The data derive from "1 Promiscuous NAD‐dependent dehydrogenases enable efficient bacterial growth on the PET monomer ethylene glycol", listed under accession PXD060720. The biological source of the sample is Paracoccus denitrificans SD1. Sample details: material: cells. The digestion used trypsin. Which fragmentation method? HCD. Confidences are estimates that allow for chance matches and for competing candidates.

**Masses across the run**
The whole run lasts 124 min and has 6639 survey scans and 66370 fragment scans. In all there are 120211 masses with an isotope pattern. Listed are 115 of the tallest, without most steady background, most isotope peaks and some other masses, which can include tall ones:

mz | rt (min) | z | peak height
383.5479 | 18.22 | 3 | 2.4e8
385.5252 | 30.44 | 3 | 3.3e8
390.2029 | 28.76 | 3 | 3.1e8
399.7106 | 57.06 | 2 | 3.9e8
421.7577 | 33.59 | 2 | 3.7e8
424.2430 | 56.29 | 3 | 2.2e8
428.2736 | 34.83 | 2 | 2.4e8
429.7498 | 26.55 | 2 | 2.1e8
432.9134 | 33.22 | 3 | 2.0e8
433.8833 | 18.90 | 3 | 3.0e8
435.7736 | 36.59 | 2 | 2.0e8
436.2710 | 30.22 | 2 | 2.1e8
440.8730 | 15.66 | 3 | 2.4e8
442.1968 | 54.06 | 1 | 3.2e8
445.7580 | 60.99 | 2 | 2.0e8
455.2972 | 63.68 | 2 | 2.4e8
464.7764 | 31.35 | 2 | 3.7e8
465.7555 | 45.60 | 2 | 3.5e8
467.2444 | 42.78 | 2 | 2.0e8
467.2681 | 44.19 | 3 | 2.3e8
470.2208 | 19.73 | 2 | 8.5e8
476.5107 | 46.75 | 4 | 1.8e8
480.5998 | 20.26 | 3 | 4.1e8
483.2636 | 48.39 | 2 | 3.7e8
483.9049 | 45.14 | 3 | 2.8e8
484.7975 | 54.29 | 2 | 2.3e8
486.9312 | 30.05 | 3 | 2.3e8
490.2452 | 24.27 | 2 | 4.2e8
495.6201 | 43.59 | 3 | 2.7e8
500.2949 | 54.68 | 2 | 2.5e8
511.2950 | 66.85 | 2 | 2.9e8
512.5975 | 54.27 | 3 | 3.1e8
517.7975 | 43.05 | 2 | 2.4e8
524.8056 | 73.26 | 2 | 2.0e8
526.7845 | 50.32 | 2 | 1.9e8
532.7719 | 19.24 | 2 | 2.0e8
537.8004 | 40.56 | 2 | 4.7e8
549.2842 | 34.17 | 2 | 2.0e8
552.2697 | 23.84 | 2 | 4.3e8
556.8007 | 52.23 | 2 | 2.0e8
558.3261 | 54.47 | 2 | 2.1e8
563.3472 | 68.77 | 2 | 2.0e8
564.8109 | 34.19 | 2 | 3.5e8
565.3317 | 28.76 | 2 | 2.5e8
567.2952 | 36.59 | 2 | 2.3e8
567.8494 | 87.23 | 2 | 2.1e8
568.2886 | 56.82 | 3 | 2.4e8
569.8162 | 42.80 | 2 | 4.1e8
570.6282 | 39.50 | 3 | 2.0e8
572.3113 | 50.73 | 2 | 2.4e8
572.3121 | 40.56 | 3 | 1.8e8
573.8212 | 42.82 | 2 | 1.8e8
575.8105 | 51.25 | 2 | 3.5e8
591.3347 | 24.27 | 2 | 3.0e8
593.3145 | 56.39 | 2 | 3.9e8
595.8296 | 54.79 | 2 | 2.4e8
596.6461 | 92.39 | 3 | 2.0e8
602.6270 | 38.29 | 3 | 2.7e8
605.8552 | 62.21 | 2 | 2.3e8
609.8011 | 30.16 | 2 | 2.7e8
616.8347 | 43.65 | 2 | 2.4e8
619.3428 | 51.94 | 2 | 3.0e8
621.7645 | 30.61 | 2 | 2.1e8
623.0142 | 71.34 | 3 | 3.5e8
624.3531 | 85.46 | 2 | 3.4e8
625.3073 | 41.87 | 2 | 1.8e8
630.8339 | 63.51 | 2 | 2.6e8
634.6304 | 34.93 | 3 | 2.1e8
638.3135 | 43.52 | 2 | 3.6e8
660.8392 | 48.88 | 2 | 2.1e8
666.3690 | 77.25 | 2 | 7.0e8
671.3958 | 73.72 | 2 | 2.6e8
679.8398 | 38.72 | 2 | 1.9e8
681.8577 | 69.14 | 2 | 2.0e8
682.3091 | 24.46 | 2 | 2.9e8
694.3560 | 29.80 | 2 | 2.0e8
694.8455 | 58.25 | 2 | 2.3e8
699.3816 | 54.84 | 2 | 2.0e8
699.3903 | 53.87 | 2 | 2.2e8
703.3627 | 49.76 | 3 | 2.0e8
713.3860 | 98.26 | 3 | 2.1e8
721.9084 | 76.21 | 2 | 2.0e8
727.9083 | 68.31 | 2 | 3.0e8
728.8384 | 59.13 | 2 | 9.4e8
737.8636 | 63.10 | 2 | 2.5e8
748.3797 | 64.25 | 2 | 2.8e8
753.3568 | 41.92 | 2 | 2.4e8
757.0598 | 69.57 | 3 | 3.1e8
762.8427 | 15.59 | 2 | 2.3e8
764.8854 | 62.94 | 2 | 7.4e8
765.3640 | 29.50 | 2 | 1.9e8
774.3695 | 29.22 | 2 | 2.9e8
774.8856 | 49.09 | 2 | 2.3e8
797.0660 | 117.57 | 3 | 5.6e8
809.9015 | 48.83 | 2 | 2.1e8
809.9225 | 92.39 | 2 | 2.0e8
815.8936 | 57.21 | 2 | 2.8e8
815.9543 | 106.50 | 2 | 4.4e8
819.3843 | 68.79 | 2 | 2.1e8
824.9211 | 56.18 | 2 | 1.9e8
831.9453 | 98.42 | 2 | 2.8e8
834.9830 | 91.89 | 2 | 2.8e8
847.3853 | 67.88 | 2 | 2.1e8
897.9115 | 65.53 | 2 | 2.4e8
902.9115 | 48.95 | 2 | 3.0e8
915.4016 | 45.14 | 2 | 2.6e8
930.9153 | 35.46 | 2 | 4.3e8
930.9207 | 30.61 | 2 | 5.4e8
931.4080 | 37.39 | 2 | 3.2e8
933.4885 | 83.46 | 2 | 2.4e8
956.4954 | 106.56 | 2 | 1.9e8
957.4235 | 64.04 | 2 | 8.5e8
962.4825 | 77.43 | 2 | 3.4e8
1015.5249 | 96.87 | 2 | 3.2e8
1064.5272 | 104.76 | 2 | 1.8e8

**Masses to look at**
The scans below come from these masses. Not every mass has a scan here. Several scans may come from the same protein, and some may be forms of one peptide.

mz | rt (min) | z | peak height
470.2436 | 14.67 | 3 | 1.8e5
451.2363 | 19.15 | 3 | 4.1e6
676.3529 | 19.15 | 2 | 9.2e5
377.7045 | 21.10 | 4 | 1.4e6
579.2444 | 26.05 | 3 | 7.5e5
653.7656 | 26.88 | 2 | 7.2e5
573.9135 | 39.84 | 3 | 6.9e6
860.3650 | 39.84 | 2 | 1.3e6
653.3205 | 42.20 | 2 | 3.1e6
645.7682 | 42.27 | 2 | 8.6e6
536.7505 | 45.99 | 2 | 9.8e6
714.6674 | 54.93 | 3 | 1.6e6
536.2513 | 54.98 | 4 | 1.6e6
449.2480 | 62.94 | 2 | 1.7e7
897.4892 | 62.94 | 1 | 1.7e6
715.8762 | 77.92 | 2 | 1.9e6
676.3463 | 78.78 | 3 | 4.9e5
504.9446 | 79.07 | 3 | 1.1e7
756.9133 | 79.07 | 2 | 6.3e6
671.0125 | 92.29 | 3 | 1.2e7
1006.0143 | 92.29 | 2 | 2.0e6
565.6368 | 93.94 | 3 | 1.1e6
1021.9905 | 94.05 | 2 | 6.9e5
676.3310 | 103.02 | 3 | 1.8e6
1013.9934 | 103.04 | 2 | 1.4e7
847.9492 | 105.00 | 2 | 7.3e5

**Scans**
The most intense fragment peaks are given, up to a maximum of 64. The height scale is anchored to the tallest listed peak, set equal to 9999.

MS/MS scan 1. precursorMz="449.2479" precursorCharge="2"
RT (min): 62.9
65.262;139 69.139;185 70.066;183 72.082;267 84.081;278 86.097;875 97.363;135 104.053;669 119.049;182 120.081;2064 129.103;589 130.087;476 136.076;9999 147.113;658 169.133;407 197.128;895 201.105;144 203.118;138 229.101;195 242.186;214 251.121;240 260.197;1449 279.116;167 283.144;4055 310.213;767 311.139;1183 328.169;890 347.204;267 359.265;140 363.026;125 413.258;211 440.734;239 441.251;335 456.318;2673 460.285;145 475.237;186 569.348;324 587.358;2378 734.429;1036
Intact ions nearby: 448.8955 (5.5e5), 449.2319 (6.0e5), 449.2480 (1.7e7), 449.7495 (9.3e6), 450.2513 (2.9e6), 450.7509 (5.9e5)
Annotated peaks:
* 70.066 = immonium P
* 72.082 = immonium V
* 84.081 = immonium K-NH3
* 86.097 = immonium L/I
* 104.053 = immonium M
* 120.081 = immonium F
* 129.103 = y1-H2O
* 130.087 = y1-NH3
* 136.076 = immonium Y
* 147.113 = y1
* 169.133 = internal PV-CO
* 197.128 = internal PV
* 201.105 = internal MP-CO
* 229.101 = internal MP
* 242.186 = y2-H2O
* 251.121 = internal FM-CO
* 260.197 = y2
* 279.116 = internal FM
* 283.144 = a2
* 310.213 = internal PVL
* 311.139 = b2
* 328.169 = internal MPV
* 359.265 = y3
* 440.734 = precursor-NH3++
* 441.251 = internal MPVL
* 456.318 = y4
* 475.237 = internal FMPV
* 587.358 = y5
* 734.429 = y6
Candidates:
1. YFMPVLK (confidence 99%)
From: Proline--tRNA ligase (proS, A1B1L0)

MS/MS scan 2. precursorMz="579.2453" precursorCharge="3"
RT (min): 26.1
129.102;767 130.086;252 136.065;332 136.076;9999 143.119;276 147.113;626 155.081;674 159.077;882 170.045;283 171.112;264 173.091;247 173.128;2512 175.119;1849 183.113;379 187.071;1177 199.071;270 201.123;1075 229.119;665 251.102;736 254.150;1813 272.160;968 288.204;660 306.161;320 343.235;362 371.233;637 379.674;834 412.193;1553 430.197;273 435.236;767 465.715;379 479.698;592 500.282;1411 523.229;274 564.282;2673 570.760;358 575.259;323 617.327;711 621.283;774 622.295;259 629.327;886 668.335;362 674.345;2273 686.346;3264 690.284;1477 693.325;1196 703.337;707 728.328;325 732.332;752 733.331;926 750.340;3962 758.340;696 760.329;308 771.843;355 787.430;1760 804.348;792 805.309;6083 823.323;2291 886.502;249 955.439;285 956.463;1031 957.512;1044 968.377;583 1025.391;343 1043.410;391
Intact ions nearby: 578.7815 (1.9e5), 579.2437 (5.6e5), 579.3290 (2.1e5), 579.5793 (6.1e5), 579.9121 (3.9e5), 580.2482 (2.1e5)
Annotated peaks:
* 136.076 = immonium Y
* 159.077 = internal GE-CO
* 175.119 = y1
* 187.071 = internal GE
* 199.071 = b2-H2O
* 288.204 = y2
* 412.193 = b4-H2O
* 435.236 = y3
* 500.282 = y4-CH4SO
* 564.282 = y4
* 575.259 = b5-H2O
* 629.327 = y5-CH4SO
* 686.346 = y6-CH4SO
* 690.284 = b6-H2O
* 693.325 = y5
* 728.328 = y12-CH4SO++
* 732.332 = y6-H2O
* 750.340 = y6
* 760.329 = y12++
* 805.309 = b7-H2O
* 823.323 = b7
* 968.377 = b8-H2O
* 1025.391 = b9-H2O
* 1043.410 = b9
Candidates:
1. ESGRYDDYGEEM(ox)LR (confidence 99%)
From: Proline--tRNA ligase (proS, A1B1L0)

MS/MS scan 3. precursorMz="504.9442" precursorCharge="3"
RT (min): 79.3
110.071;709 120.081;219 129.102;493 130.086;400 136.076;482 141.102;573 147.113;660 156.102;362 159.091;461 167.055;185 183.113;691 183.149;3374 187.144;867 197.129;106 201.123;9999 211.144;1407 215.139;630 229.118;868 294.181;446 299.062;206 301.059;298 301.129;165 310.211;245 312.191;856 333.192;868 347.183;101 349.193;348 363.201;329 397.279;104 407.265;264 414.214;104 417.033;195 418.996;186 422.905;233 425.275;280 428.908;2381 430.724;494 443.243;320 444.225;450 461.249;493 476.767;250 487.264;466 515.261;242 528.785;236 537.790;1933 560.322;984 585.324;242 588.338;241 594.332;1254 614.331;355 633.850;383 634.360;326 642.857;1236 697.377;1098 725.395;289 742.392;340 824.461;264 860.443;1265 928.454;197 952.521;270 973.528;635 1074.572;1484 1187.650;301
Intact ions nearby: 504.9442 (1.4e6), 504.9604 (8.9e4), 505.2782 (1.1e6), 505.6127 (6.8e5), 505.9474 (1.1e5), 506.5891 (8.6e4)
Annotated peaks:
* 110.071 = immonium H
* 129.102 = y1-H2O
* 130.086 = y1-NH3
* 136.076 = immonium Y
* 147.113 = y1
* 159.091 = immonium W
* 183.149 = internal LP-CO
* 187.144 = internal LT-CO
* 197.129 = internal LT-H2O
* 201.123 = a2
* 211.144 = internal LP
* 215.139 = internal LT
* 229.118 = b2
* 294.181 = internal PLT-H2O
* 301.129 = internal YH
* 312.191 = internal PLT
* 333.192 = y2
* 349.193 = y5++
* 414.214 = internal LYH
* 425.275 = internal LPLT
* 428.908 = y10+++
* 430.724 = y6++
* 443.243 = y3-H2O
* 444.225 = y3-NH3
* 461.249 = y3
* 487.264 = y7++
* 515.261 = internal TLYH
* 528.785 = y8-H2O++
* 537.790 = y8++
* 560.322 = y4
* 585.324 = y9-H2O++
* 588.338 = internal PLTLY
* 594.332 = y9++
* 633.850 = y10-H2O++
* 642.857 = y10++
* 697.377 = y5
* 725.395 = internal PLTLYH
* 860.443 = y6
* 973.528 = y7
* 1074.572 = y8
* 1187.650 = y9
Candidates:
1. DLPLTLYHVQWK (confidence 99%)
From: Proline--tRNA ligase (proS, A1B1L0)

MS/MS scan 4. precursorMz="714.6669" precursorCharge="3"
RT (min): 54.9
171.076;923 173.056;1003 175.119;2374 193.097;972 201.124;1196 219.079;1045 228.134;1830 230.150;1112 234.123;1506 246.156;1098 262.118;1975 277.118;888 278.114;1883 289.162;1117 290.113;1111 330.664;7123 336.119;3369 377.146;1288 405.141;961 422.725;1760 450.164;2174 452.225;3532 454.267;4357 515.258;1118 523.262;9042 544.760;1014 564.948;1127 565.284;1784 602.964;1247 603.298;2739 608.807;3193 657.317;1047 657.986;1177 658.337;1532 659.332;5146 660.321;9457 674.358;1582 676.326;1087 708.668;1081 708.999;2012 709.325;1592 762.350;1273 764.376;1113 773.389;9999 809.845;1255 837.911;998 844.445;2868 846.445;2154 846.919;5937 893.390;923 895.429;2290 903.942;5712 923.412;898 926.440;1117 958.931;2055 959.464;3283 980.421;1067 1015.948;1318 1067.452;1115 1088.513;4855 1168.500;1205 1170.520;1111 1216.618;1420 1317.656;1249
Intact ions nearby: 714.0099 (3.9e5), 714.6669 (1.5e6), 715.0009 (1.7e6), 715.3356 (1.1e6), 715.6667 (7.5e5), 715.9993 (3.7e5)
Annotated peaks:
* 173.056 = b2
* 175.119 = y1
* 230.150 = internal TK
* 234.123 = internal NF-CO
* 262.118 = internal NF
* 278.114 = internal YN
* 289.162 = y2
* 330.664 = y5++
* 336.119 = b3
* 377.146 = internal NFD
* 422.725 = y7++
* 450.164 = b4
* 452.225 = y3
* 523.262 = y4
* 544.760 = y9++
* 602.964 = y15+++
* 608.807 = y10++
* 657.317 = y16+++
* 659.332 = y11++
* 660.321 = y5
* 676.326 = y17+++
* 708.668 = precursor-H2O+++
* 708.999 = precursor-NH3+++
* 764.376 = y13-H2O++
* 773.389 = y13++
* 837.911 = y14-H2O++
* 844.445 = y7
* 846.919 = y14++
* 895.429 = y15-NH3++
* 903.942 = y15++
* 959.464 = y8
* 1088.513 = y9
* 1216.618 = y10
* 1317.656 = y11
Candidates:
1. DGYNFDLTKEDALHAYNR (confidence 99%)
From: Proline--tRNA ligase (proS, A1B1L0)

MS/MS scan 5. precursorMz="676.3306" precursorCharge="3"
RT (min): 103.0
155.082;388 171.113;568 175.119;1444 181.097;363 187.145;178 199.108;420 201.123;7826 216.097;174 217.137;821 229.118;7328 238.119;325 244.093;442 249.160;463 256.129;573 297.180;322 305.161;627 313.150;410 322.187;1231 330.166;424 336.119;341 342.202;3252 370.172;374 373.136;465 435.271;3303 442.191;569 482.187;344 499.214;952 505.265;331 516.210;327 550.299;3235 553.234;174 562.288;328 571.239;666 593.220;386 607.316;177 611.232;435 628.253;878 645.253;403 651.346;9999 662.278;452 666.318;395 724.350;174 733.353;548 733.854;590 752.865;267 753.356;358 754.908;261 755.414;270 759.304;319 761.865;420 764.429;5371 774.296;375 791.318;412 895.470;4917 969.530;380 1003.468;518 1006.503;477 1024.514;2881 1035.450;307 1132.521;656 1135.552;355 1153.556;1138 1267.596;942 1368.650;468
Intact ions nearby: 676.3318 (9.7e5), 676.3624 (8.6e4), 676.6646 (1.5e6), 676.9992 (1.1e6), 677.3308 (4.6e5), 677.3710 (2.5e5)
Annotated peaks:
* 155.082 = internal GP
* 171.113 = internal PT-CO
* 175.119 = y1
* 181.097 = internal PT-H2O
* 199.108 = internal PT
* 201.123 = a2
* 216.097 = internal TN
* 229.118 = b2
* 238.119 = internal GPT-H2O
* 244.093 = internal NE
* 256.129 = internal GPT
* 305.161 = y2-NH3
* 313.150 = internal PTN
* 322.187 = y2
* 330.166 = internal ITD
* 342.202 = b3
* 370.172 = internal GPTN
* 373.136 = internal NEE
* 435.271 = y3
* 442.191 = internal PTNE
* 505.265 = b4
* 550.299 = y4
* 562.288 = b5
* 571.239 = internal PTNEE
* 651.346 = y5
* 724.350 = y12-H2O++
* 733.353 = y12++
* 733.854 = y12++ M+1
* 752.865 = y13-H2O++
* 753.356 = y13-NH3++
* 761.865 = y13++
* 764.429 = y6
* 895.470 = y7
* 1003.468 = b9
* 1006.503 = y8-H2O
* 1024.514 = y8
* 1132.521 = b10
* 1135.552 = y9-H2O
* 1153.556 = y9
* 1267.596 = y10
* 1368.650 = y11
Candidates:
1. DLLYGPTNEEMITDIFR (confidence 99%)
From: Proline--tRNA ligase (proS, A1B1L0)

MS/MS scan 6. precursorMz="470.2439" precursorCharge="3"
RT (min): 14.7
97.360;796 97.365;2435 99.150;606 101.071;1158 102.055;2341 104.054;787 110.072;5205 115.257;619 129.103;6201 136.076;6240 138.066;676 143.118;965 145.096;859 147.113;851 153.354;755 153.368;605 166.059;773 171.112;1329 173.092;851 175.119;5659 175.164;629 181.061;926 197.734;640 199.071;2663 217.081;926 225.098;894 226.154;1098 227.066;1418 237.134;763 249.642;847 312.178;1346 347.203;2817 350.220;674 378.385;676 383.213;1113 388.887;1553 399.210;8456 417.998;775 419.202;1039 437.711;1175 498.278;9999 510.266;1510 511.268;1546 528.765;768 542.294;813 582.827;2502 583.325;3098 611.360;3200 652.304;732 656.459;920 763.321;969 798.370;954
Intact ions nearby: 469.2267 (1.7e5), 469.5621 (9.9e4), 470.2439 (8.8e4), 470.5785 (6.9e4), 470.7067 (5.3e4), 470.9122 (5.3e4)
Annotated peaks:
* 101.071 = immonium Q
* 102.055 = a1
* 110.072 = immonium H
* 175.119 = y1
* 217.081 = a2
* 225.098 = internal SH
* 226.154 = internal PK
* 227.066 = b2-H2O
* 249.642 = y4++
* 312.178 = y2
* 388.887 = y10+++
* 399.210 = y3
* 498.278 = y4
* 582.827 = y10++
* 583.325 = y10++ M+1
* 611.360 = y5
* 798.370 = b7
Candidates:
1. EDPKEAQIVSHR (confidence 99%)
From: Proline--tRNA ligase (proS, A1B1L0)

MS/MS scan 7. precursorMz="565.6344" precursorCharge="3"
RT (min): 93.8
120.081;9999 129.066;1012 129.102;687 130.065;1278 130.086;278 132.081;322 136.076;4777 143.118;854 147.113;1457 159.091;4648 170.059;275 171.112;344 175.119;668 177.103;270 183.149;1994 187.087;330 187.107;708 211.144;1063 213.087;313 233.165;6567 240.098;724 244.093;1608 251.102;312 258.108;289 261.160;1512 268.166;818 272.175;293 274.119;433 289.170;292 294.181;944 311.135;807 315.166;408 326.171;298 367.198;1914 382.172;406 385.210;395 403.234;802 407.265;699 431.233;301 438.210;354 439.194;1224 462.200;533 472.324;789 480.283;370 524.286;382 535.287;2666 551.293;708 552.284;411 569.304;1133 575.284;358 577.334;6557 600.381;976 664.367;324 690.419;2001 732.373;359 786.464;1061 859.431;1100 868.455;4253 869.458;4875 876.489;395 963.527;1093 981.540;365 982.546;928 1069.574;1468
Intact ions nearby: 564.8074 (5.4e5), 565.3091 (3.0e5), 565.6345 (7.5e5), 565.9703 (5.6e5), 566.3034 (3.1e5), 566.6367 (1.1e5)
Annotated peaks:
* 129.102 = y1-H2O
* 130.086 = y1-NH3
* 136.076 = immonium Y
* 147.113 = y1
* 159.091 = immonium W
* 240.098 = b2-NH3
* 268.166 = internal PLG
* 289.170 = y5++
* 311.135 = b3-NH3
* 367.198 = y3
* 382.172 = b4-NH3
* 438.210 = b5-H2O
* 439.194 = b5-NH3
* 480.283 = y4
* 551.293 = b6-H2O
* 552.284 = b6-NH3
* 569.304 = b6
* 577.334 = y5
* 690.419 = y6
* 732.373 = b7
* 876.489 = y7
* 963.527 = y8
Candidates:
1. QQAAGIYSWLPLGYK (confidence 99%)
From: Proline--tRNA ligase (proS, A1B1L0)

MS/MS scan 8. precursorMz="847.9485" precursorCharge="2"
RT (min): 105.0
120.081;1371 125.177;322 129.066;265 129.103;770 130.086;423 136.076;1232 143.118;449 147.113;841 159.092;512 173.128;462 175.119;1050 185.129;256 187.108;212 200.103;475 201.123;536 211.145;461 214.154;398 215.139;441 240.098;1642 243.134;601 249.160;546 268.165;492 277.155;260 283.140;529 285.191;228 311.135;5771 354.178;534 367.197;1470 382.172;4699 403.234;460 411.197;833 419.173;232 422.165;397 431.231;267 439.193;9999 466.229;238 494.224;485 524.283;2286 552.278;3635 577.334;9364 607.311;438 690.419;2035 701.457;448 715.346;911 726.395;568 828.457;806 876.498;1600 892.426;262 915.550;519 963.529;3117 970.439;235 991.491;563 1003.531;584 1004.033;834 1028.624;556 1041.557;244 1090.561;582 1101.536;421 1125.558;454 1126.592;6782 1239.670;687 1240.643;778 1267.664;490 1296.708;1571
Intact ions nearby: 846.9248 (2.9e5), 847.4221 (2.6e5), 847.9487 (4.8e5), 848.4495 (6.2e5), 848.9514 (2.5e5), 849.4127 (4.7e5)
The same neutral mass as scan 7, in a different charge state, but 11 min later. Shared peaks include scan 7's y1, y3, y5, y6, y7 and y8.
Annotated peaks:
* 129.066 = internal AG
* 129.103 = y1-H2O
* 130.086 = y1-NH3
* 136.076 = immonium Y
* 147.113 = y1
* 159.092 = immonium W
* 200.103 = internal QA
* 211.145 = internal LP
* 240.098 = b2-NH3
* 249.160 = internal IY-CO
* 268.165 = internal PLG
* 277.155 = internal IY
* 311.135 = b3-NH3
* 367.197 = y3
* 382.172 = b4-NH3
* 431.231 = internal PLGY
* 439.193 = b5-NH3
* 552.278 = b6-NH3
* 577.334 = y5
* 690.419 = y6
* 715.346 = b7-NH3
* 876.498 = y7
* 963.529 = y8
* 1101.536 = b10-NH3
* 1126.592 = y9
* 1239.670 = y10
* 1296.708 = y11
Candidates:
1. QQAAGIYSWLPLGYK (confidence 99%)
From: Proline--tRNA ligase (proS, A1B1L0)

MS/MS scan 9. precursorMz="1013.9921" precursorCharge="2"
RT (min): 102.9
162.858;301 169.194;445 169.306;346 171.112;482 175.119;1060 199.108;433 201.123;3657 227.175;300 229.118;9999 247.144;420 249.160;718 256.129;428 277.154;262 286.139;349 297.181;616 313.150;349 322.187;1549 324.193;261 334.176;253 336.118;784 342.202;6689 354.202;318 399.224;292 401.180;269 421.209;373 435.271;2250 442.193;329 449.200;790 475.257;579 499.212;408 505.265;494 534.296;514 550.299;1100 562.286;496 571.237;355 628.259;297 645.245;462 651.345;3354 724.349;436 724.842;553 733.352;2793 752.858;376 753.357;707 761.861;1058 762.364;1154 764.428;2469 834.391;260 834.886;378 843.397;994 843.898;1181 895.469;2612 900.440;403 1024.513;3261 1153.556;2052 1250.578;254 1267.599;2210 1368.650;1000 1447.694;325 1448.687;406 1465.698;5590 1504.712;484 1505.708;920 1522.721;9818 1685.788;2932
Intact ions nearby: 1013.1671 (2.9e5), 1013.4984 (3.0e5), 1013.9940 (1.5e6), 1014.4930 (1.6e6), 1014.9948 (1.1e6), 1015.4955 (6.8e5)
The same neutral mass as scan 5, at another charge and at about the same time. The peaks in common include that scan's y6, y7, y8, y9, y10, y11, y12++ and y13++.
Annotated peaks:
* 171.112 = internal PT-CO
* 175.119 = y1
* 199.108 = internal PT
* 201.123 = a2
* 227.175 = internal LL
* 229.118 = b2
* 249.160 = internal LY-CO
* 256.129 = internal GPT
* 277.154 = internal LY
* 313.150 = internal PTN
* 322.187 = y2
* 324.193 = b3-H2O
* 334.176 = internal LYG
* 342.202 = b3
* 435.271 = y3
* 442.193 = internal PTNE
* 505.265 = b4
* 534.296 = a5
* 550.299 = y4
* 562.286 = b5
* 571.237 = internal PTNEE
* 651.345 = y5
* 724.349 = y12-H2O++
* 724.842 = y12-NH3++
* 733.352 = y12++
* 752.858 = y13-H2O++
* 753.357 = y13-NH3++
* 761.861 = y13++
* 762.364 = y13++ M+1
* 764.428 = y6
* 834.391 = y14-H2O++
* 834.886 = y14-NH3++
* 843.397 = y14++
* 843.898 = y14++ M+1
* 895.469 = y7
* 1024.513 = y8
* 1153.556 = y9
* 1250.578 = y10-NH3
* 1267.599 = y10
* 1368.650 = y11
* 1447.694 = y12-H2O
* 1448.687 = y12-H2O M+1
* 1465.698 = y12
* 1504.712 = y13-H2O
* 1522.721 = y13
* 1685.788 = y14
Candidates:
1. DLLYGPTNEEMITDIFR (confidence 99%)
From: Proline--tRNA ligase (proS, A1B1L0)

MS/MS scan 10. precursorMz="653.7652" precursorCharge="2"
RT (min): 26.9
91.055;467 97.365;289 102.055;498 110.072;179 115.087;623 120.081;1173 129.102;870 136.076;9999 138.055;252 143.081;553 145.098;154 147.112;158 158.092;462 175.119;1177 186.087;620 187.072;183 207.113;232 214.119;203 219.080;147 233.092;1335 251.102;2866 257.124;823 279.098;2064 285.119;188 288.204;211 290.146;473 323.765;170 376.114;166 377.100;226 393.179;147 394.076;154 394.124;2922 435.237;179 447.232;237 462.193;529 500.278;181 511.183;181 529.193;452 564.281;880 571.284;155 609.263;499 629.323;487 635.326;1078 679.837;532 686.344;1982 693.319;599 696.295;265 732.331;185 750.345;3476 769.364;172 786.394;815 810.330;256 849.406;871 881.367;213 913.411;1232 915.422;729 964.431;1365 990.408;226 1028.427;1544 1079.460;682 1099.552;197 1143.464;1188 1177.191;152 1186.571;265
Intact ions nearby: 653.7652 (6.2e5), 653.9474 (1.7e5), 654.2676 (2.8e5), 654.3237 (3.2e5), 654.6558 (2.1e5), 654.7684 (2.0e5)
Compared with scan 2, the neutral mass is about 429.20 Da lighter. The peaks in common include that scan's y1, y2, y3, y4, y5 and y6. Moved by the same mass: that scan's b7 to 394.124 (b3 here).
Annotated peaks:
* 102.055 = immonium E
* 136.076 = immonium Y
* 158.092 = y1-NH3
* 175.119 = y1
* 187.072 = internal GE
* 251.102 = a2
* 279.098 = b2
* 288.204 = y2
* 376.114 = b3-H2O
* 394.124 = b3
* 435.237 = y3
* 564.281 = y4
* 629.323 = y5-CH4SO
* 686.344 = y6-CH4SO
* 693.319 = y5
* 732.331 = y6-H2O
* 750.345 = y6
* 849.406 = y7-CH4SO
* 913.411 = y7
* 964.431 = y8-CH4SO
* 1028.427 = y8
* 1079.460 = y9-CH4SO
* 1143.464 = y9
Candidates:
1. YDDYGEEM(ox)LR (confidence 99%)
From: Proline--tRNA ligase (proS, A1B1L0)

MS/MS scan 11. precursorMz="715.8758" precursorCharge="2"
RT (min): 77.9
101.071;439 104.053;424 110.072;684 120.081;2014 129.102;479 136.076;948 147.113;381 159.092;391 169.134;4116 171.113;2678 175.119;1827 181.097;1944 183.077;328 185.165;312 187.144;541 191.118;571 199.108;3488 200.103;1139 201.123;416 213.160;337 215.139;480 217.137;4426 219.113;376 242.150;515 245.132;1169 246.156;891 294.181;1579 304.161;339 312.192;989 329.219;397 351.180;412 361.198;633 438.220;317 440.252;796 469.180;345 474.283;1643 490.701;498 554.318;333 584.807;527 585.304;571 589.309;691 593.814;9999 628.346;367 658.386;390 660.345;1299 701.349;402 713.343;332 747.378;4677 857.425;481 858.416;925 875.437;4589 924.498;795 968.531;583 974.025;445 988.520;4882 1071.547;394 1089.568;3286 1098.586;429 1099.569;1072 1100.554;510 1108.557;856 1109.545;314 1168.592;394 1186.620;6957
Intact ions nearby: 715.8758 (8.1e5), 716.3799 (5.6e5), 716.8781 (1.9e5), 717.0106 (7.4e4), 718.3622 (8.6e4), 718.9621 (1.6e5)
Annotated peaks:
* 101.071 = immonium Q
* 104.053 = immonium M
* 159.092 = immonium W
* 171.113 = internal PT-CO
* 175.119 = y1
* 181.097 = internal PT-H2O
* 187.144 = internal TL-CO
* 199.108 = internal PT
* 215.139 = internal TL
* 217.137 = a2
* 242.150 = internal LQ
* 245.132 = b2
* 294.181 = internal PTL-H2O
* 312.192 = internal PTL
* 361.198 = y2
* 438.220 = y7++
* 440.252 = internal PTLQ
* 474.283 = y3
* 584.807 = y10-H2O++
* 585.304 = y10-NH3++
* 589.309 = y4
* 593.814 = y10++
* 660.345 = y5
* 747.378 = y6
* 857.425 = y7-H2O
* 858.416 = y7-NH3
* 875.437 = y7
* 988.520 = y8
* 1089.568 = y9
* 1186.620 = y10
Candidates:
1. LMPTLQSADLWR (confidence 99%)
From: Proline--tRNA ligase (proS, A1B1L0)

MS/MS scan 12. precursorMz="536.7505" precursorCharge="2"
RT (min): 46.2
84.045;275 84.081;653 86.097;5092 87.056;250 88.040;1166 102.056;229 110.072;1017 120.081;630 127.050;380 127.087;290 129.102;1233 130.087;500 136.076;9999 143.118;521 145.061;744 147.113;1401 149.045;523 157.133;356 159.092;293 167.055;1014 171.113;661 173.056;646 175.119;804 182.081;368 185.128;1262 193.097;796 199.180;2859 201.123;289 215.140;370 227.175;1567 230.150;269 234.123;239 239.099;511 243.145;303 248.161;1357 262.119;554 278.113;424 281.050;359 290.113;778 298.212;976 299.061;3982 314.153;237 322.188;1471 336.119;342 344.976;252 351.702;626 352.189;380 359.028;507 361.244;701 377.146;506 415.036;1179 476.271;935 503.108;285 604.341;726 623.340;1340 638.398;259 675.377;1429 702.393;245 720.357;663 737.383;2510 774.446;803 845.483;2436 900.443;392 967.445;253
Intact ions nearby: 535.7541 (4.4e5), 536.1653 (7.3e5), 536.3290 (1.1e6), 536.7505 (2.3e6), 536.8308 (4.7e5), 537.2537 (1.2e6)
Against scan 4, this peptide measures about 1069.49 Da lighter. Shared peaks include scan 4's b2 and b3. Shifted by that mass: scan 4's y11 to 248.161 (y2 here).
Annotated peaks:
* 84.081 = immonium K-NH3
* 86.097 = immonium L/I
* 87.056 = immonium N
* 88.040 = a1
* 120.081 = immonium F
* 129.102 = y1-H2O
* 130.087 = y1-NH3
* 136.076 = immonium Y
* 145.061 = a2
* 147.113 = y1
* 173.056 = b2
* 215.140 = internal LT
* 230.150 = y2-H2O
* 234.123 = internal NF-CO
* 248.161 = y2
* 262.119 = internal NF
* 278.113 = internal YN
* 336.119 = b3
* 361.244 = y3
* 377.146 = internal NFD
* 476.271 = y4
* 623.340 = y5
* 720.357 = y6-NH3
* 737.383 = y6
* 900.443 = y7
Candidates:
1. DGYNFDLTK (confidence 99%)
From: Proline--tRNA ligase (proS, A1B1L0)

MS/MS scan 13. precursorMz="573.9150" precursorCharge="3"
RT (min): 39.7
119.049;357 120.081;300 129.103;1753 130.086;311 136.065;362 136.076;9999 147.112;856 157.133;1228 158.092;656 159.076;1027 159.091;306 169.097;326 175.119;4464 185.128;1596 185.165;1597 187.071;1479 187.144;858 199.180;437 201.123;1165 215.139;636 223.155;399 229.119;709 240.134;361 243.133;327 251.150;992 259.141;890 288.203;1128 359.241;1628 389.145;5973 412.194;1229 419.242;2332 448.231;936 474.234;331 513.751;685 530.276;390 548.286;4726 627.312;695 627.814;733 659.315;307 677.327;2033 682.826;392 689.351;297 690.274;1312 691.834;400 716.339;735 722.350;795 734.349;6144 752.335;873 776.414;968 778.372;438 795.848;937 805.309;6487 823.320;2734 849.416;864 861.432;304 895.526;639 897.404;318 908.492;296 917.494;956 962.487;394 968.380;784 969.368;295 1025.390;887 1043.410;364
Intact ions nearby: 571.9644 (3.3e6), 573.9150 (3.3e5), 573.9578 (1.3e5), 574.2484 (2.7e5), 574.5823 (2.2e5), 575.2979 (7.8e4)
Against scan 2, this peptide measures about 15.99 Da lighter. Recurring here: scan 2's b7, b9, y1 and y2. Shifted by that mass, divided by the ion's charge: that scan's y3 to 419.242, y4 to 548.286, y5 to 677.327, y6 to 734.349, y12++ to 752.335.
Annotated peaks:
* 136.076 = immonium Y
* 158.092 = y1-NH3
* 159.076 = internal GE-CO
* 175.119 = y1
* 187.071 = internal GE
* 288.203 = y2
* 412.194 = b4-H2O
* 419.242 = y3
* 530.276 = y4-H2O
* 548.286 = y4
* 659.315 = y5-H2O
* 677.327 = y5
* 690.274 = b6-H2O
* 716.339 = y6-H2O
* 734.349 = y6
* 752.335 = y12++
* 795.848 = y13++
* 805.309 = b7-H2O
* 823.320 = b7
* 897.404 = y7
* 968.380 = b8-H2O
* 969.368 = b8-NH3
* 1025.390 = b9-H2O
* 1043.410 = b9
Candidates:
1. ESGRYDDYGEEMLR (confidence 99%)
From: Proline--tRNA ligase (proS, A1B1L0)

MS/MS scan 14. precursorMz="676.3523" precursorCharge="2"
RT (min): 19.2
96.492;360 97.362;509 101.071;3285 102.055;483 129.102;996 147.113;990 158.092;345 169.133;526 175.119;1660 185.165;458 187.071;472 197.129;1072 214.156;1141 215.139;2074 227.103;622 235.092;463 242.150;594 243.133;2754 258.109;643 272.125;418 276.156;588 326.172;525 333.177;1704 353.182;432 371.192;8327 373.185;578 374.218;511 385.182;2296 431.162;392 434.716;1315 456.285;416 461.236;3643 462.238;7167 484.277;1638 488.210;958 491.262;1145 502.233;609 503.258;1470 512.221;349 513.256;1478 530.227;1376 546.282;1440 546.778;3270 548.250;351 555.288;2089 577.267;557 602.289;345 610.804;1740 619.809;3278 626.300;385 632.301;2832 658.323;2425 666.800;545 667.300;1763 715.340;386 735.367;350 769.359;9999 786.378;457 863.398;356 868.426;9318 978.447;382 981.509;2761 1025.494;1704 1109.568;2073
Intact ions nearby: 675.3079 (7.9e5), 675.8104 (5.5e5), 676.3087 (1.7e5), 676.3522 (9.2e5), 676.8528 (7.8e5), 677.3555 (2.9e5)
Annotated peaks:
* 101.071 = immonium Q
* 102.055 = immonium E
* 158.092 = y1-NH3
* 175.119 = y1
* 214.156 = internal QI-CO
* 215.139 = a2
* 242.150 = internal QI
* 243.133 = b2
* 258.109 = internal EQ
* 353.182 = b3-H2O
* 371.192 = b3
* 374.218 = y3
* 385.182 = y6++
* 434.716 = y7++
* 456.285 = a4
* 484.277 = b4
* 491.262 = y8++
* 503.258 = y4
* 546.282 = y9-H2O++
* 546.778 = y9-NH3++
* 555.288 = y9++
* 610.804 = y10-H2O++
* 619.809 = y10++
* 632.301 = y5
* 769.359 = y6
* 868.426 = y7
* 981.509 = y8
* 1109.568 = y9
Candidates:
1. IEQIVHEEQAR (confidence 99%)
From: Proline--tRNA ligase (proS, A1B1L0)

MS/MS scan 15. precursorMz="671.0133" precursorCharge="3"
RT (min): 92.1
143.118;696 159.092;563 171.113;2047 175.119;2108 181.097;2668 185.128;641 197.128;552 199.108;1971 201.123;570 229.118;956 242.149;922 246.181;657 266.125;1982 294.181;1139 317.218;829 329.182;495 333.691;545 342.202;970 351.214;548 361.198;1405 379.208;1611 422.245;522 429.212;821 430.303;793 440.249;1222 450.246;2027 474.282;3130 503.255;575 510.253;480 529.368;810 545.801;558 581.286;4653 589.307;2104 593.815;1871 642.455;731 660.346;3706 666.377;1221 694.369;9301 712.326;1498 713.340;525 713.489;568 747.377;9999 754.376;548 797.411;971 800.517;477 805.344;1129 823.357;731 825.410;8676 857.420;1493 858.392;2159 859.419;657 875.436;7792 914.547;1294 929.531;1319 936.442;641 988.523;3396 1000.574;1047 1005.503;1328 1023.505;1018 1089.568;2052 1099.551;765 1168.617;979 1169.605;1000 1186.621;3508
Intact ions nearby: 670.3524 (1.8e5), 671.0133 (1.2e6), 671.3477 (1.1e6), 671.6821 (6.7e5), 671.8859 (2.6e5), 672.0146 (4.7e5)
Against scan 11, this peptide measures about 580.28 Da heavier. The peaks in common include that scan's y4, y5, y6, y7, y8, y9, y10 and y10++. Shifted by that mass: that scan's b2 to 825.410 (b8 here).
Annotated peaks:
* 159.092 = immonium W
* 171.113 = internal PT-CO
* 175.119 = y1
* 181.097 = internal PT-H2O
* 185.128 = internal IA
* 199.108 = internal PT
* 201.123 = internal DL-CO
* 229.118 = internal DL
* 242.149 = internal LQ
* 266.125 = b3
* 329.182 = internal LQS
* 351.214 = a4
* 361.198 = y2
* 379.208 = b4
* 429.212 = y7-H2O++
* 440.249 = internal PTLQ
* 450.246 = b5
* 474.282 = y3
* 503.255 = b10-H2O++
* 581.286 = b6
* 589.307 = y4
* 593.815 = y10++
* 660.346 = y5
* 666.377 = a7
* 694.369 = b7
* 747.377 = y6
* 797.411 = a8
* 825.410 = b8
* 857.420 = y7-H2O
* 875.436 = y7
* 988.523 = y8
* 1005.503 = b10-H2O
* 1023.505 = b10
* 1089.568 = y9
* 1168.617 = y10-H2O
* 1186.621 = y10
Candidates:
1. AGHIAMLMPTLQSADLWR (confidence 99%)
From: Proline--tRNA ligase (proS, A1B1L0)

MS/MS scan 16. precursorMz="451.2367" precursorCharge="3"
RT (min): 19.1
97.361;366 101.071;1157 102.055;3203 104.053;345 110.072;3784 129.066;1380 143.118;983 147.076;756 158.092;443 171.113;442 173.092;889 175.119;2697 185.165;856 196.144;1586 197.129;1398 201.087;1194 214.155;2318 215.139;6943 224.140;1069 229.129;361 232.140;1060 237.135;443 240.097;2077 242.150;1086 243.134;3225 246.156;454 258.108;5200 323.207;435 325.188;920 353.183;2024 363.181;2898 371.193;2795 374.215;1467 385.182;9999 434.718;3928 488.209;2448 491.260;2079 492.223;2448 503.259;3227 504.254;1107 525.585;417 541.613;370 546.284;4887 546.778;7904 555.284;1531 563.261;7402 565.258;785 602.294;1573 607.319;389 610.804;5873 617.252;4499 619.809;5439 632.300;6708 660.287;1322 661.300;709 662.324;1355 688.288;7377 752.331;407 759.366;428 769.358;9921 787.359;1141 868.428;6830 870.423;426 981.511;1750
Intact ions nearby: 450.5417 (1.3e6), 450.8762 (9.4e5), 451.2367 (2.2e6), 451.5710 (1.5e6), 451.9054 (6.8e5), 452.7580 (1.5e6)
The same neutral mass as scan 14, at another charge and at about the same time. Shared peaks include that scan's y6, y6++, y7, y7++, y8, y8++, y9++ and y10++.
Annotated peaks:
* 101.071 = immonium Q
* 102.055 = immonium E
* 110.072 = immonium H
* 158.092 = y1-NH3
* 175.119 = y1
* 214.155 = internal QI-CO
* 215.139 = a2
* 229.129 = y2-NH3
* 237.135 = internal VH
* 240.097 = internal EQ-H2O
* 242.150 = internal QI
* 243.134 = b2
* 246.156 = y2
* 258.108 = internal EQ
* 353.183 = b3-H2O
* 371.193 = b3
* 374.215 = y3
* 385.182 = y6++
* 434.718 = y7++
* 491.260 = y8++
* 503.259 = y4
* 546.284 = y9-H2O++
* 546.778 = y9-NH3++
* 555.284 = y9++
* 610.804 = y10-H2O++
* 619.809 = y10++
* 632.300 = y5
* 752.331 = y6-NH3
* 769.358 = y6
* 868.428 = y7
* 981.511 = y8
Candidates:
1. IEQIVHEEQAR (confidence 99%)
From: Proline--tRNA ligase (proS, A1B1L0)
Probably mixed in: RTDDEAVAEMGR/3 at m/z 450.54, with y2 232.140, y3 363.181, b4 488.209, y4 492.223, y5 563.261, b5 617.252, b6 688.288, b7 787.359

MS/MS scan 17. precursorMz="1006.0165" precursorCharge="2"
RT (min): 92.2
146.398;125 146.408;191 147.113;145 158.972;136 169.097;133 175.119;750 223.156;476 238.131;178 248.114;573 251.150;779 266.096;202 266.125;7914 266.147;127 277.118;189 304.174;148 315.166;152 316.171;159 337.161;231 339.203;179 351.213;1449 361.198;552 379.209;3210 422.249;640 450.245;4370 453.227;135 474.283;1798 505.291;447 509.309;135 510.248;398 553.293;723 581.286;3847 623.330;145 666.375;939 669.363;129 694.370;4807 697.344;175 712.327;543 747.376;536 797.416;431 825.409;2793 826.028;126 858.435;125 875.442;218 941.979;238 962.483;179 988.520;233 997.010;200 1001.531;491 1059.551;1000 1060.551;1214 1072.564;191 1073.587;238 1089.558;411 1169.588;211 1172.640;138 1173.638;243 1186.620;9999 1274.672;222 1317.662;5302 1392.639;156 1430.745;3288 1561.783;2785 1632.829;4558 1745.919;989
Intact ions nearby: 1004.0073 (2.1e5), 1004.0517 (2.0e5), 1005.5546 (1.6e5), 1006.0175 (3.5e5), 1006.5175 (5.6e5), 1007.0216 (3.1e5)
Same neutral mass as scan 15, at another charge and at about the same time. Shared peaks include that scan's y1, y2, y3, y6, y7, y8, y9 and y10.
Annotated peaks:
* 175.119 = y1
* 223.156 = internal HI-CO
* 238.131 = a3
* 248.114 = b3-H2O
* 251.150 = internal HI
* 266.125 = b3
* 316.171 = internal IAM
* 351.213 = a4
* 361.198 = y2
* 379.209 = b4
* 422.249 = a5
* 450.245 = b5
* 453.227 = internal HIAM
* 474.283 = y3
* 553.293 = a6
* 581.286 = b6
* 666.375 = a7
* 694.370 = b7
* 747.376 = y6
* 797.416 = a8
* 825.409 = b8
* 875.442 = y7
* 941.979 = y16++
* 988.520 = y8
* 997.010 = precursor-H2O++
* 1089.558 = y9
* 1169.588 = y10-NH3
* 1186.620 = y10
* 1317.662 = y11
* 1430.745 = y12
* 1561.783 = y13
* 1632.829 = y14
* 1745.919 = y15
Candidates:
1. AGHIAMLMPTLQSADLWR (confidence 99%)
From: Proline--tRNA ligase (proS, A1B1L0)

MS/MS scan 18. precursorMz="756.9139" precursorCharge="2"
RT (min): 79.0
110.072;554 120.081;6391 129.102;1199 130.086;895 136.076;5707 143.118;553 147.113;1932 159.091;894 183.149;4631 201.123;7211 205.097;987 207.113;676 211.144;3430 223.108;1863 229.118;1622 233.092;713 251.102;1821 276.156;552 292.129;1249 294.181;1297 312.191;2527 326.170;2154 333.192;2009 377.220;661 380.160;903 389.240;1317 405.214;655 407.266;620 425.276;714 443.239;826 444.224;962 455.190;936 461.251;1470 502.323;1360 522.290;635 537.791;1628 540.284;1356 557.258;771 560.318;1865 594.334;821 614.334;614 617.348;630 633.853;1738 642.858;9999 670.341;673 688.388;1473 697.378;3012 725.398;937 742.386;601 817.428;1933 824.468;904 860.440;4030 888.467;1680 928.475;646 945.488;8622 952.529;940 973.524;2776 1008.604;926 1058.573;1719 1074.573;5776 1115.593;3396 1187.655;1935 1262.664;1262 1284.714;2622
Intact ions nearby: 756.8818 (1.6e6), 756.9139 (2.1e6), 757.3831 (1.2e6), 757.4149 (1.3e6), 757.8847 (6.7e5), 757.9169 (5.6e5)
Same neutral mass as scan 3, in a different charge state and at about the same time. Shared peaks include that scan's y5, y6, y7, y8, y8++, y9, y9++ and y10++.
Annotated peaks:
* 110.072 = immonium H
* 129.102 = y1-H2O
* 130.086 = y1-NH3
* 136.076 = immonium Y
* 147.113 = y1
* 159.091 = immonium W
* 183.149 = internal LP-CO
* 201.123 = a2
* 211.144 = internal LP
* 229.118 = b2
* 294.181 = internal PLT-H2O
* 312.191 = internal PLT
* 326.170 = b3
* 333.192 = y2
* 425.276 = internal LPLT
* 443.239 = y3-H2O
* 444.224 = y3-NH3
* 461.251 = y3
* 522.290 = b5-H2O
* 537.791 = y8++
* 560.318 = y4
* 594.334 = y9++
* 633.853 = y10-H2O++
* 642.858 = y10++
* 697.378 = y5
* 725.398 = internal PLTLYH
* 860.440 = y6
* 973.524 = y7
* 1074.573 = y8
* 1187.655 = y9
* 1284.714 = y10
Candidates:
1. DLPLTLYHVQWK (confidence 99%)
From: Proline--tRNA ligase (proS, A1B1L0)
Probably mixed in: YSFGLGAEADLLEK/2 at m/z 756.88, with b2 251.102, y2 276.156, y3 389.240, b4 455.190, y4 502.323, y5 617.348, y6 688.388, y7 817.428, y8 888.467, y9 945.488, y10 1058.573, y11 1115.593, y12 1262.664

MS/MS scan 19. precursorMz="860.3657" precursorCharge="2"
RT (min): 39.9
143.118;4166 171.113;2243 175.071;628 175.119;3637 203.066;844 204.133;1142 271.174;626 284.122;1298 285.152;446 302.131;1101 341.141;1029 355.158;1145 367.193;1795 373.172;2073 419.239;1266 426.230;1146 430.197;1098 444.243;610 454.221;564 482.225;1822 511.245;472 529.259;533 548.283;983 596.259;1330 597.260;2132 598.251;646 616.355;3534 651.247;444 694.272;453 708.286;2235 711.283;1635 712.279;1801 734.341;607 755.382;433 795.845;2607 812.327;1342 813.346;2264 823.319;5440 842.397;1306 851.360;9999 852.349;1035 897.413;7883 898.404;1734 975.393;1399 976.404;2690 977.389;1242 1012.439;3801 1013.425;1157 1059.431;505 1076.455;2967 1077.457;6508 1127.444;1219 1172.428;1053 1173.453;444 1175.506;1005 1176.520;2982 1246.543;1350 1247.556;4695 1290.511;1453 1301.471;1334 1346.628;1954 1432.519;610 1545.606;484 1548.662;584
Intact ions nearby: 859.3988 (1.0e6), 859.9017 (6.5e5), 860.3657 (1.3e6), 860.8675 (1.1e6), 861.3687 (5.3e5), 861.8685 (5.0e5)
The same neutral mass as scan 13, in a different charge state and at about the same time. Recurring here: scan 13's b7, y1, y3, y4, y6, y7 and y13++.
Annotated peaks:
* 175.119 = y1
* 271.174 = y2-NH3
* 419.239 = y3
* 430.197 = b4
* 548.283 = y4
* 651.247 = b11++
* 708.286 = b6
* 734.341 = y6
* 795.845 = y13++
* 823.319 = b7
* 851.360 = precursor-H2O++
* 897.413 = y7
* 1012.439 = y8
* 1127.444 = y9
* 1172.428 = b10
* 1290.511 = y10
* 1301.471 = b11
* 1432.519 = b12
* 1545.606 = b13
Candidates:
1. ESGRYDDYGEEMLR (confidence 99%)
From: Proline--tRNA ligase (proS, A1B1L0)

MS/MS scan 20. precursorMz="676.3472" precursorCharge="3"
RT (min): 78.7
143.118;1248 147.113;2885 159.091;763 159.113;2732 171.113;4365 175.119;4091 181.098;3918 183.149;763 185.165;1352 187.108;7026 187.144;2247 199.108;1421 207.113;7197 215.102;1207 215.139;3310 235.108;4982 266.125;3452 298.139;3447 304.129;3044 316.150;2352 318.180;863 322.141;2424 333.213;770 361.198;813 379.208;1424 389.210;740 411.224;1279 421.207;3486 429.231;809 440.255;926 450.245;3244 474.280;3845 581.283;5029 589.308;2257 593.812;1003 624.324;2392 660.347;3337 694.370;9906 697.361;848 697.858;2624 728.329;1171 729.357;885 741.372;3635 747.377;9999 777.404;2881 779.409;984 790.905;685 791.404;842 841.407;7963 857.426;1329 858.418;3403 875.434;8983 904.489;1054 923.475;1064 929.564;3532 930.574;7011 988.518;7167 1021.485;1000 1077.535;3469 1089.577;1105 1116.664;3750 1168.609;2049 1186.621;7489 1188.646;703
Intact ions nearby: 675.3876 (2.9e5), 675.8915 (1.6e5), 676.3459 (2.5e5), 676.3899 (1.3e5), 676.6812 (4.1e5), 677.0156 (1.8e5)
Relative to scan 17, the neutral mass is about 16.00 Da heavier. The peaks in common include scan 17's y1, y2, y3, y6, y7, y8, y9 and y10. Moved by the same mass: scan 17's b8 to 841.407.
Annotated peaks:
* 159.091 = immonium W
* 171.113 = internal PT-CO
* 175.119 = y1
* 181.098 = internal PT-H2O
* 187.144 = internal TL-CO
* 199.108 = internal PT
* 215.139 = internal TL
* 266.125 = b3
* 361.198 = y2
* 379.208 = b4
* 421.207 = b8++
* 450.245 = b5
* 474.280 = y3
* 581.283 = b6
* 589.308 = y4
* 593.812 = y10++
* 660.347 = y5
* 694.370 = b7
* 729.357 = y6-H2O
* 747.377 = y6
* 777.404 = b8-CH4SO
* 841.407 = b8
* 857.426 = y7-H2O
* 858.418 = y7-NH3
* 875.434 = y7
* 988.518 = y8
* 1021.485 = b10-H2O
* 1089.577 = y9
* 1168.609 = y10-H2O
* 1186.621 = y10
Candidates:
1. AGHIAMLM(ox)PTLQSADLWR (confidence 99%)
From: Proline--tRNA ligase (proS, A1B1L0)

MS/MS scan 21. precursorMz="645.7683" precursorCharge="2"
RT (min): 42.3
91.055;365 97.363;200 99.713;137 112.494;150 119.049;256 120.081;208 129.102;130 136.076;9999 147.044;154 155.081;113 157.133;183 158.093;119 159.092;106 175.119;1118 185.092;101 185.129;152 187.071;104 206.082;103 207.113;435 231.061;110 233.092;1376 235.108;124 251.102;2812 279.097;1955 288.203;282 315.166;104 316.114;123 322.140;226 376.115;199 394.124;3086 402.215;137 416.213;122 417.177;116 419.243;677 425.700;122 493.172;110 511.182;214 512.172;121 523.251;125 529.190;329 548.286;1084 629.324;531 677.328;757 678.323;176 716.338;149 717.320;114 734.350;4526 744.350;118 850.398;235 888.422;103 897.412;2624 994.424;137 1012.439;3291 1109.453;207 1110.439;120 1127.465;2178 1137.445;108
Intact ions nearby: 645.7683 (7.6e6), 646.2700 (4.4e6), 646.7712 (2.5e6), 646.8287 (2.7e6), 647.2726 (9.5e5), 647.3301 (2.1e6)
Against scan 10, the neutral mass is about 15.99 Da lighter. The peaks in common include that scan's b2, b3, y1 and y2. Moved by the same mass: that scan's y3 to 419.243, y4 to 548.286, y5 to 677.328, y6 to 734.350, y7 to 897.412.
Annotated peaks:
* 136.076 = immonium Y
* 158.093 = y1-NH3
* 175.119 = y1
* 187.071 = internal GE
* 231.061 = internal DD
* 251.102 = a2
* 279.097 = b2
* 288.203 = y2
* 316.114 = internal GEE
* 376.115 = b3-H2O
* 394.124 = b3
* 402.215 = y3-NH3
* 419.243 = y3
* 548.286 = y4
* 677.328 = y5
* 716.338 = y6-H2O
* 717.320 = y6-NH3
* 734.350 = y6
* 897.412 = y7
* 994.424 = y8-H2O
* 1012.439 = y8
* 1109.453 = y9-H2O
* 1110.439 = y9-NH3
* 1127.465 = y9
Candidates:
1. YDDYGEEMLR (confidence 99%)
From: Proline--tRNA ligase (proS, A1B1L0)

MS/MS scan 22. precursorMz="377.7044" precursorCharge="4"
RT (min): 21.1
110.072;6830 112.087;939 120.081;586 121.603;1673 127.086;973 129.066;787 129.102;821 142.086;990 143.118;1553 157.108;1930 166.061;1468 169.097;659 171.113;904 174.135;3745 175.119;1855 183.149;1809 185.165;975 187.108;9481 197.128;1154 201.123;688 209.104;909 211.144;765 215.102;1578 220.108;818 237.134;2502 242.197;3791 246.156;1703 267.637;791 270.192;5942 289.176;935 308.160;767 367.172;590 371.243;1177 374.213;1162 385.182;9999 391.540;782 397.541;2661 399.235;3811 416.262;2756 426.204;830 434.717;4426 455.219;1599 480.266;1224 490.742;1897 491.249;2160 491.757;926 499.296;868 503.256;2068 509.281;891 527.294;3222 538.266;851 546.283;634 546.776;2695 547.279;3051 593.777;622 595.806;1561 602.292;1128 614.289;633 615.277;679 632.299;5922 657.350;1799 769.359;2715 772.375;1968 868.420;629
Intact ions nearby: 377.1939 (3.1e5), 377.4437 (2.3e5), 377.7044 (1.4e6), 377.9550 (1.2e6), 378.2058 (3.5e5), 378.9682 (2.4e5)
Against scan 14, this peptide measures about 156.10 Da heavier. Shared peaks include scan 14's y1, y3, y4, y5, y6, y6++, y7 and y7++. Shifted by that mass: scan 14's b2 to 399.235 (b3 here), b3 to 527.294 (b4 here).
Annotated peaks:
* 110.072 = immonium H
* 112.087 = immonium R-NH3
* 127.086 = b2-NH3++
* 157.108 = y1-H2O
* 175.119 = y1
* 237.134 = internal VH
* 242.197 = a2
* 246.156 = y2
* 270.192 = b2
* 371.243 = a3
* 374.213 = y3
* 385.182 = y6++
* 399.235 = b3
* 426.204 = y7-NH3++
* 434.717 = y7++
* 499.296 = a4
* 503.256 = y4
* 509.281 = b4-H2O
* 527.294 = b4
* 546.283 = y9-H2O++
* 546.776 = y9-NH3++
* 547.279 = y9-NH3++ M+1
* 614.289 = y5-H2O
* 615.277 = y5-NH3
* 632.299 = y5
* 769.359 = y6
* 868.420 = y7
Candidates:
1. RIEQIVHEEQAR (confidence 99%)
From: Proline--tRNA ligase (proS, A1B1L0)

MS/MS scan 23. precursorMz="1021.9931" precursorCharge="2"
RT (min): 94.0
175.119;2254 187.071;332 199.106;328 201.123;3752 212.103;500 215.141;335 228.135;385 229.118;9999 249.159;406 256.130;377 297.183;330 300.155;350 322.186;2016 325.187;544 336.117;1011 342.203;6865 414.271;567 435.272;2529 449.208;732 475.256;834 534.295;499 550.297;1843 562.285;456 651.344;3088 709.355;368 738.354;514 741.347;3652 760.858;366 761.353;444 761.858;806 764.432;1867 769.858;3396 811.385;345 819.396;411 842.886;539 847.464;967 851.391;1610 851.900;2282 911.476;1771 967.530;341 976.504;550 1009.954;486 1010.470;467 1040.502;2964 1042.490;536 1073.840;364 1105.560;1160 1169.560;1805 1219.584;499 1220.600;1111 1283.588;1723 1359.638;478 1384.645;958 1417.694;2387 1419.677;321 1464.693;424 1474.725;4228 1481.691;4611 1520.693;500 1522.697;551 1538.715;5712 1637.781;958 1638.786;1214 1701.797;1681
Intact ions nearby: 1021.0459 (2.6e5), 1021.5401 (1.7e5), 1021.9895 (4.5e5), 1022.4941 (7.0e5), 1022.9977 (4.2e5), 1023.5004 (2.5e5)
Against scan 5, this peptide measures about 16.00 Da heavier. Recurring here: that scan's b3, b5, y1, y2, y3, y4, y5 and y6. Shifted by that mass: scan 5's y7 to 911.476, y8 to 1040.502, y9 to 1169.560, y10 to 1283.588, y11 to 1384.645.
Annotated peaks:
* 175.119 = y1
* 199.106 = internal PT
* 201.123 = a2
* 229.118 = b2
* 256.130 = internal GPT
* 322.186 = y2
* 342.203 = b3
* 435.272 = y3
* 534.295 = a5
* 550.297 = y4
* 562.285 = b5
* 651.344 = y5
* 709.355 = y12-CH4SO++
* 741.347 = y12++
* 760.858 = y13-H2O++
* 761.353 = y13-NH3++
* 761.858 = y13-NH3++ M+1
* 764.432 = y6
* 769.858 = y13++
* 819.396 = y14-CH4SO++
* 842.886 = y14-NH3++
* 847.464 = y7-CH4SO
* 851.391 = y14++
* 851.900 = y14++ M+1
* 911.476 = y7
* 976.504 = y8-CH4SO
* 1040.502 = y8
* 1169.560 = y9
* 1283.588 = y10
* 1384.645 = y11
* 1417.694 = y12-CH4SO
* 1481.691 = y12
* 1520.693 = y13-H2O
* 1538.715 = y13
* 1637.781 = y14-CH4SO
* 1638.786 = y14-CH4SO M+1
* 1701.797 = y14
Candidates:
1. DLLYGPTNEEM(ox)ITDIFR (confidence 99%)
From: Proline--tRNA ligase (proS, A1B1L0)

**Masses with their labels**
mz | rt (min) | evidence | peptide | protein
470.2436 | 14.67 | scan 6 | EDPKEAQIVSHR | proS
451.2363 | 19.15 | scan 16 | IEQIVHEEQAR | proS
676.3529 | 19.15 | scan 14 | IEQIVHEEQAR | proS
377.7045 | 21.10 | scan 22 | RIEQIVHEEQAR | proS
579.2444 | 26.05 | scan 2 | ESGRYDDYGEEM(ox)LR | proS
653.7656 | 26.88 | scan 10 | YDDYGEEM(ox)LR | proS
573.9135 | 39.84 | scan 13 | ESGRYDDYGEEMLR | proS
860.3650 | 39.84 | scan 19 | ESGRYDDYGEEMLR | proS
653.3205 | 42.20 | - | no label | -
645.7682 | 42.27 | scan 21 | YDDYGEEMLR | proS
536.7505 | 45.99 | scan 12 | DGYNFDLTK | proS
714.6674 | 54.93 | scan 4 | DGYNFDLTKEDALHAYNR | proS
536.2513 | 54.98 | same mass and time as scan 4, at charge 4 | DGYNFDLTKEDALHAYNR | proS
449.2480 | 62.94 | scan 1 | YFMPVLK | proS
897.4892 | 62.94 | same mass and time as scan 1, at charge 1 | YFMPVLK | proS
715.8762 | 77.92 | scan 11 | LMPTLQSADLWR | proS
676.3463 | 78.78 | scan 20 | AGHIAMLM(ox)PTLQSADLWR | proS
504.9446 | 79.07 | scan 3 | DLPLTLYHVQWK | proS
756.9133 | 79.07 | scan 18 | DLPLTLYHVQWK | proS
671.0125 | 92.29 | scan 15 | AGHIAMLMPTLQSADLWR | proS
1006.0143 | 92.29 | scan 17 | AGHIAMLMPTLQSADLWR | proS
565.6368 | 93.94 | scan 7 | QQAAGIYSWLPLGYK | proS
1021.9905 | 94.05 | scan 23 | DLLYGPTNEEM(ox)ITDIFR | proS
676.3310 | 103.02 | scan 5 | DLLYGPTNEEMITDIFR | proS
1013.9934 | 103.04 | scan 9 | DLLYGPTNEEMITDIFR | proS
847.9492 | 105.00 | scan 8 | QQAAGIYSWLPLGYK | proS

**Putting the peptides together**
- Scans 1, 2, 3, 4, 5, 6, 7, 8, 9, 10, 11, 12, 13, 14, 15, 16, 17, 18, 19, 20, 21, 22 and 23: 13 peptides of Proline--tRNA ligase (proS, A1B1L0). These scans cover residues 6-24, 34-48, 52-95, 103-119, 127-138 and 159-176 of its 450 residues.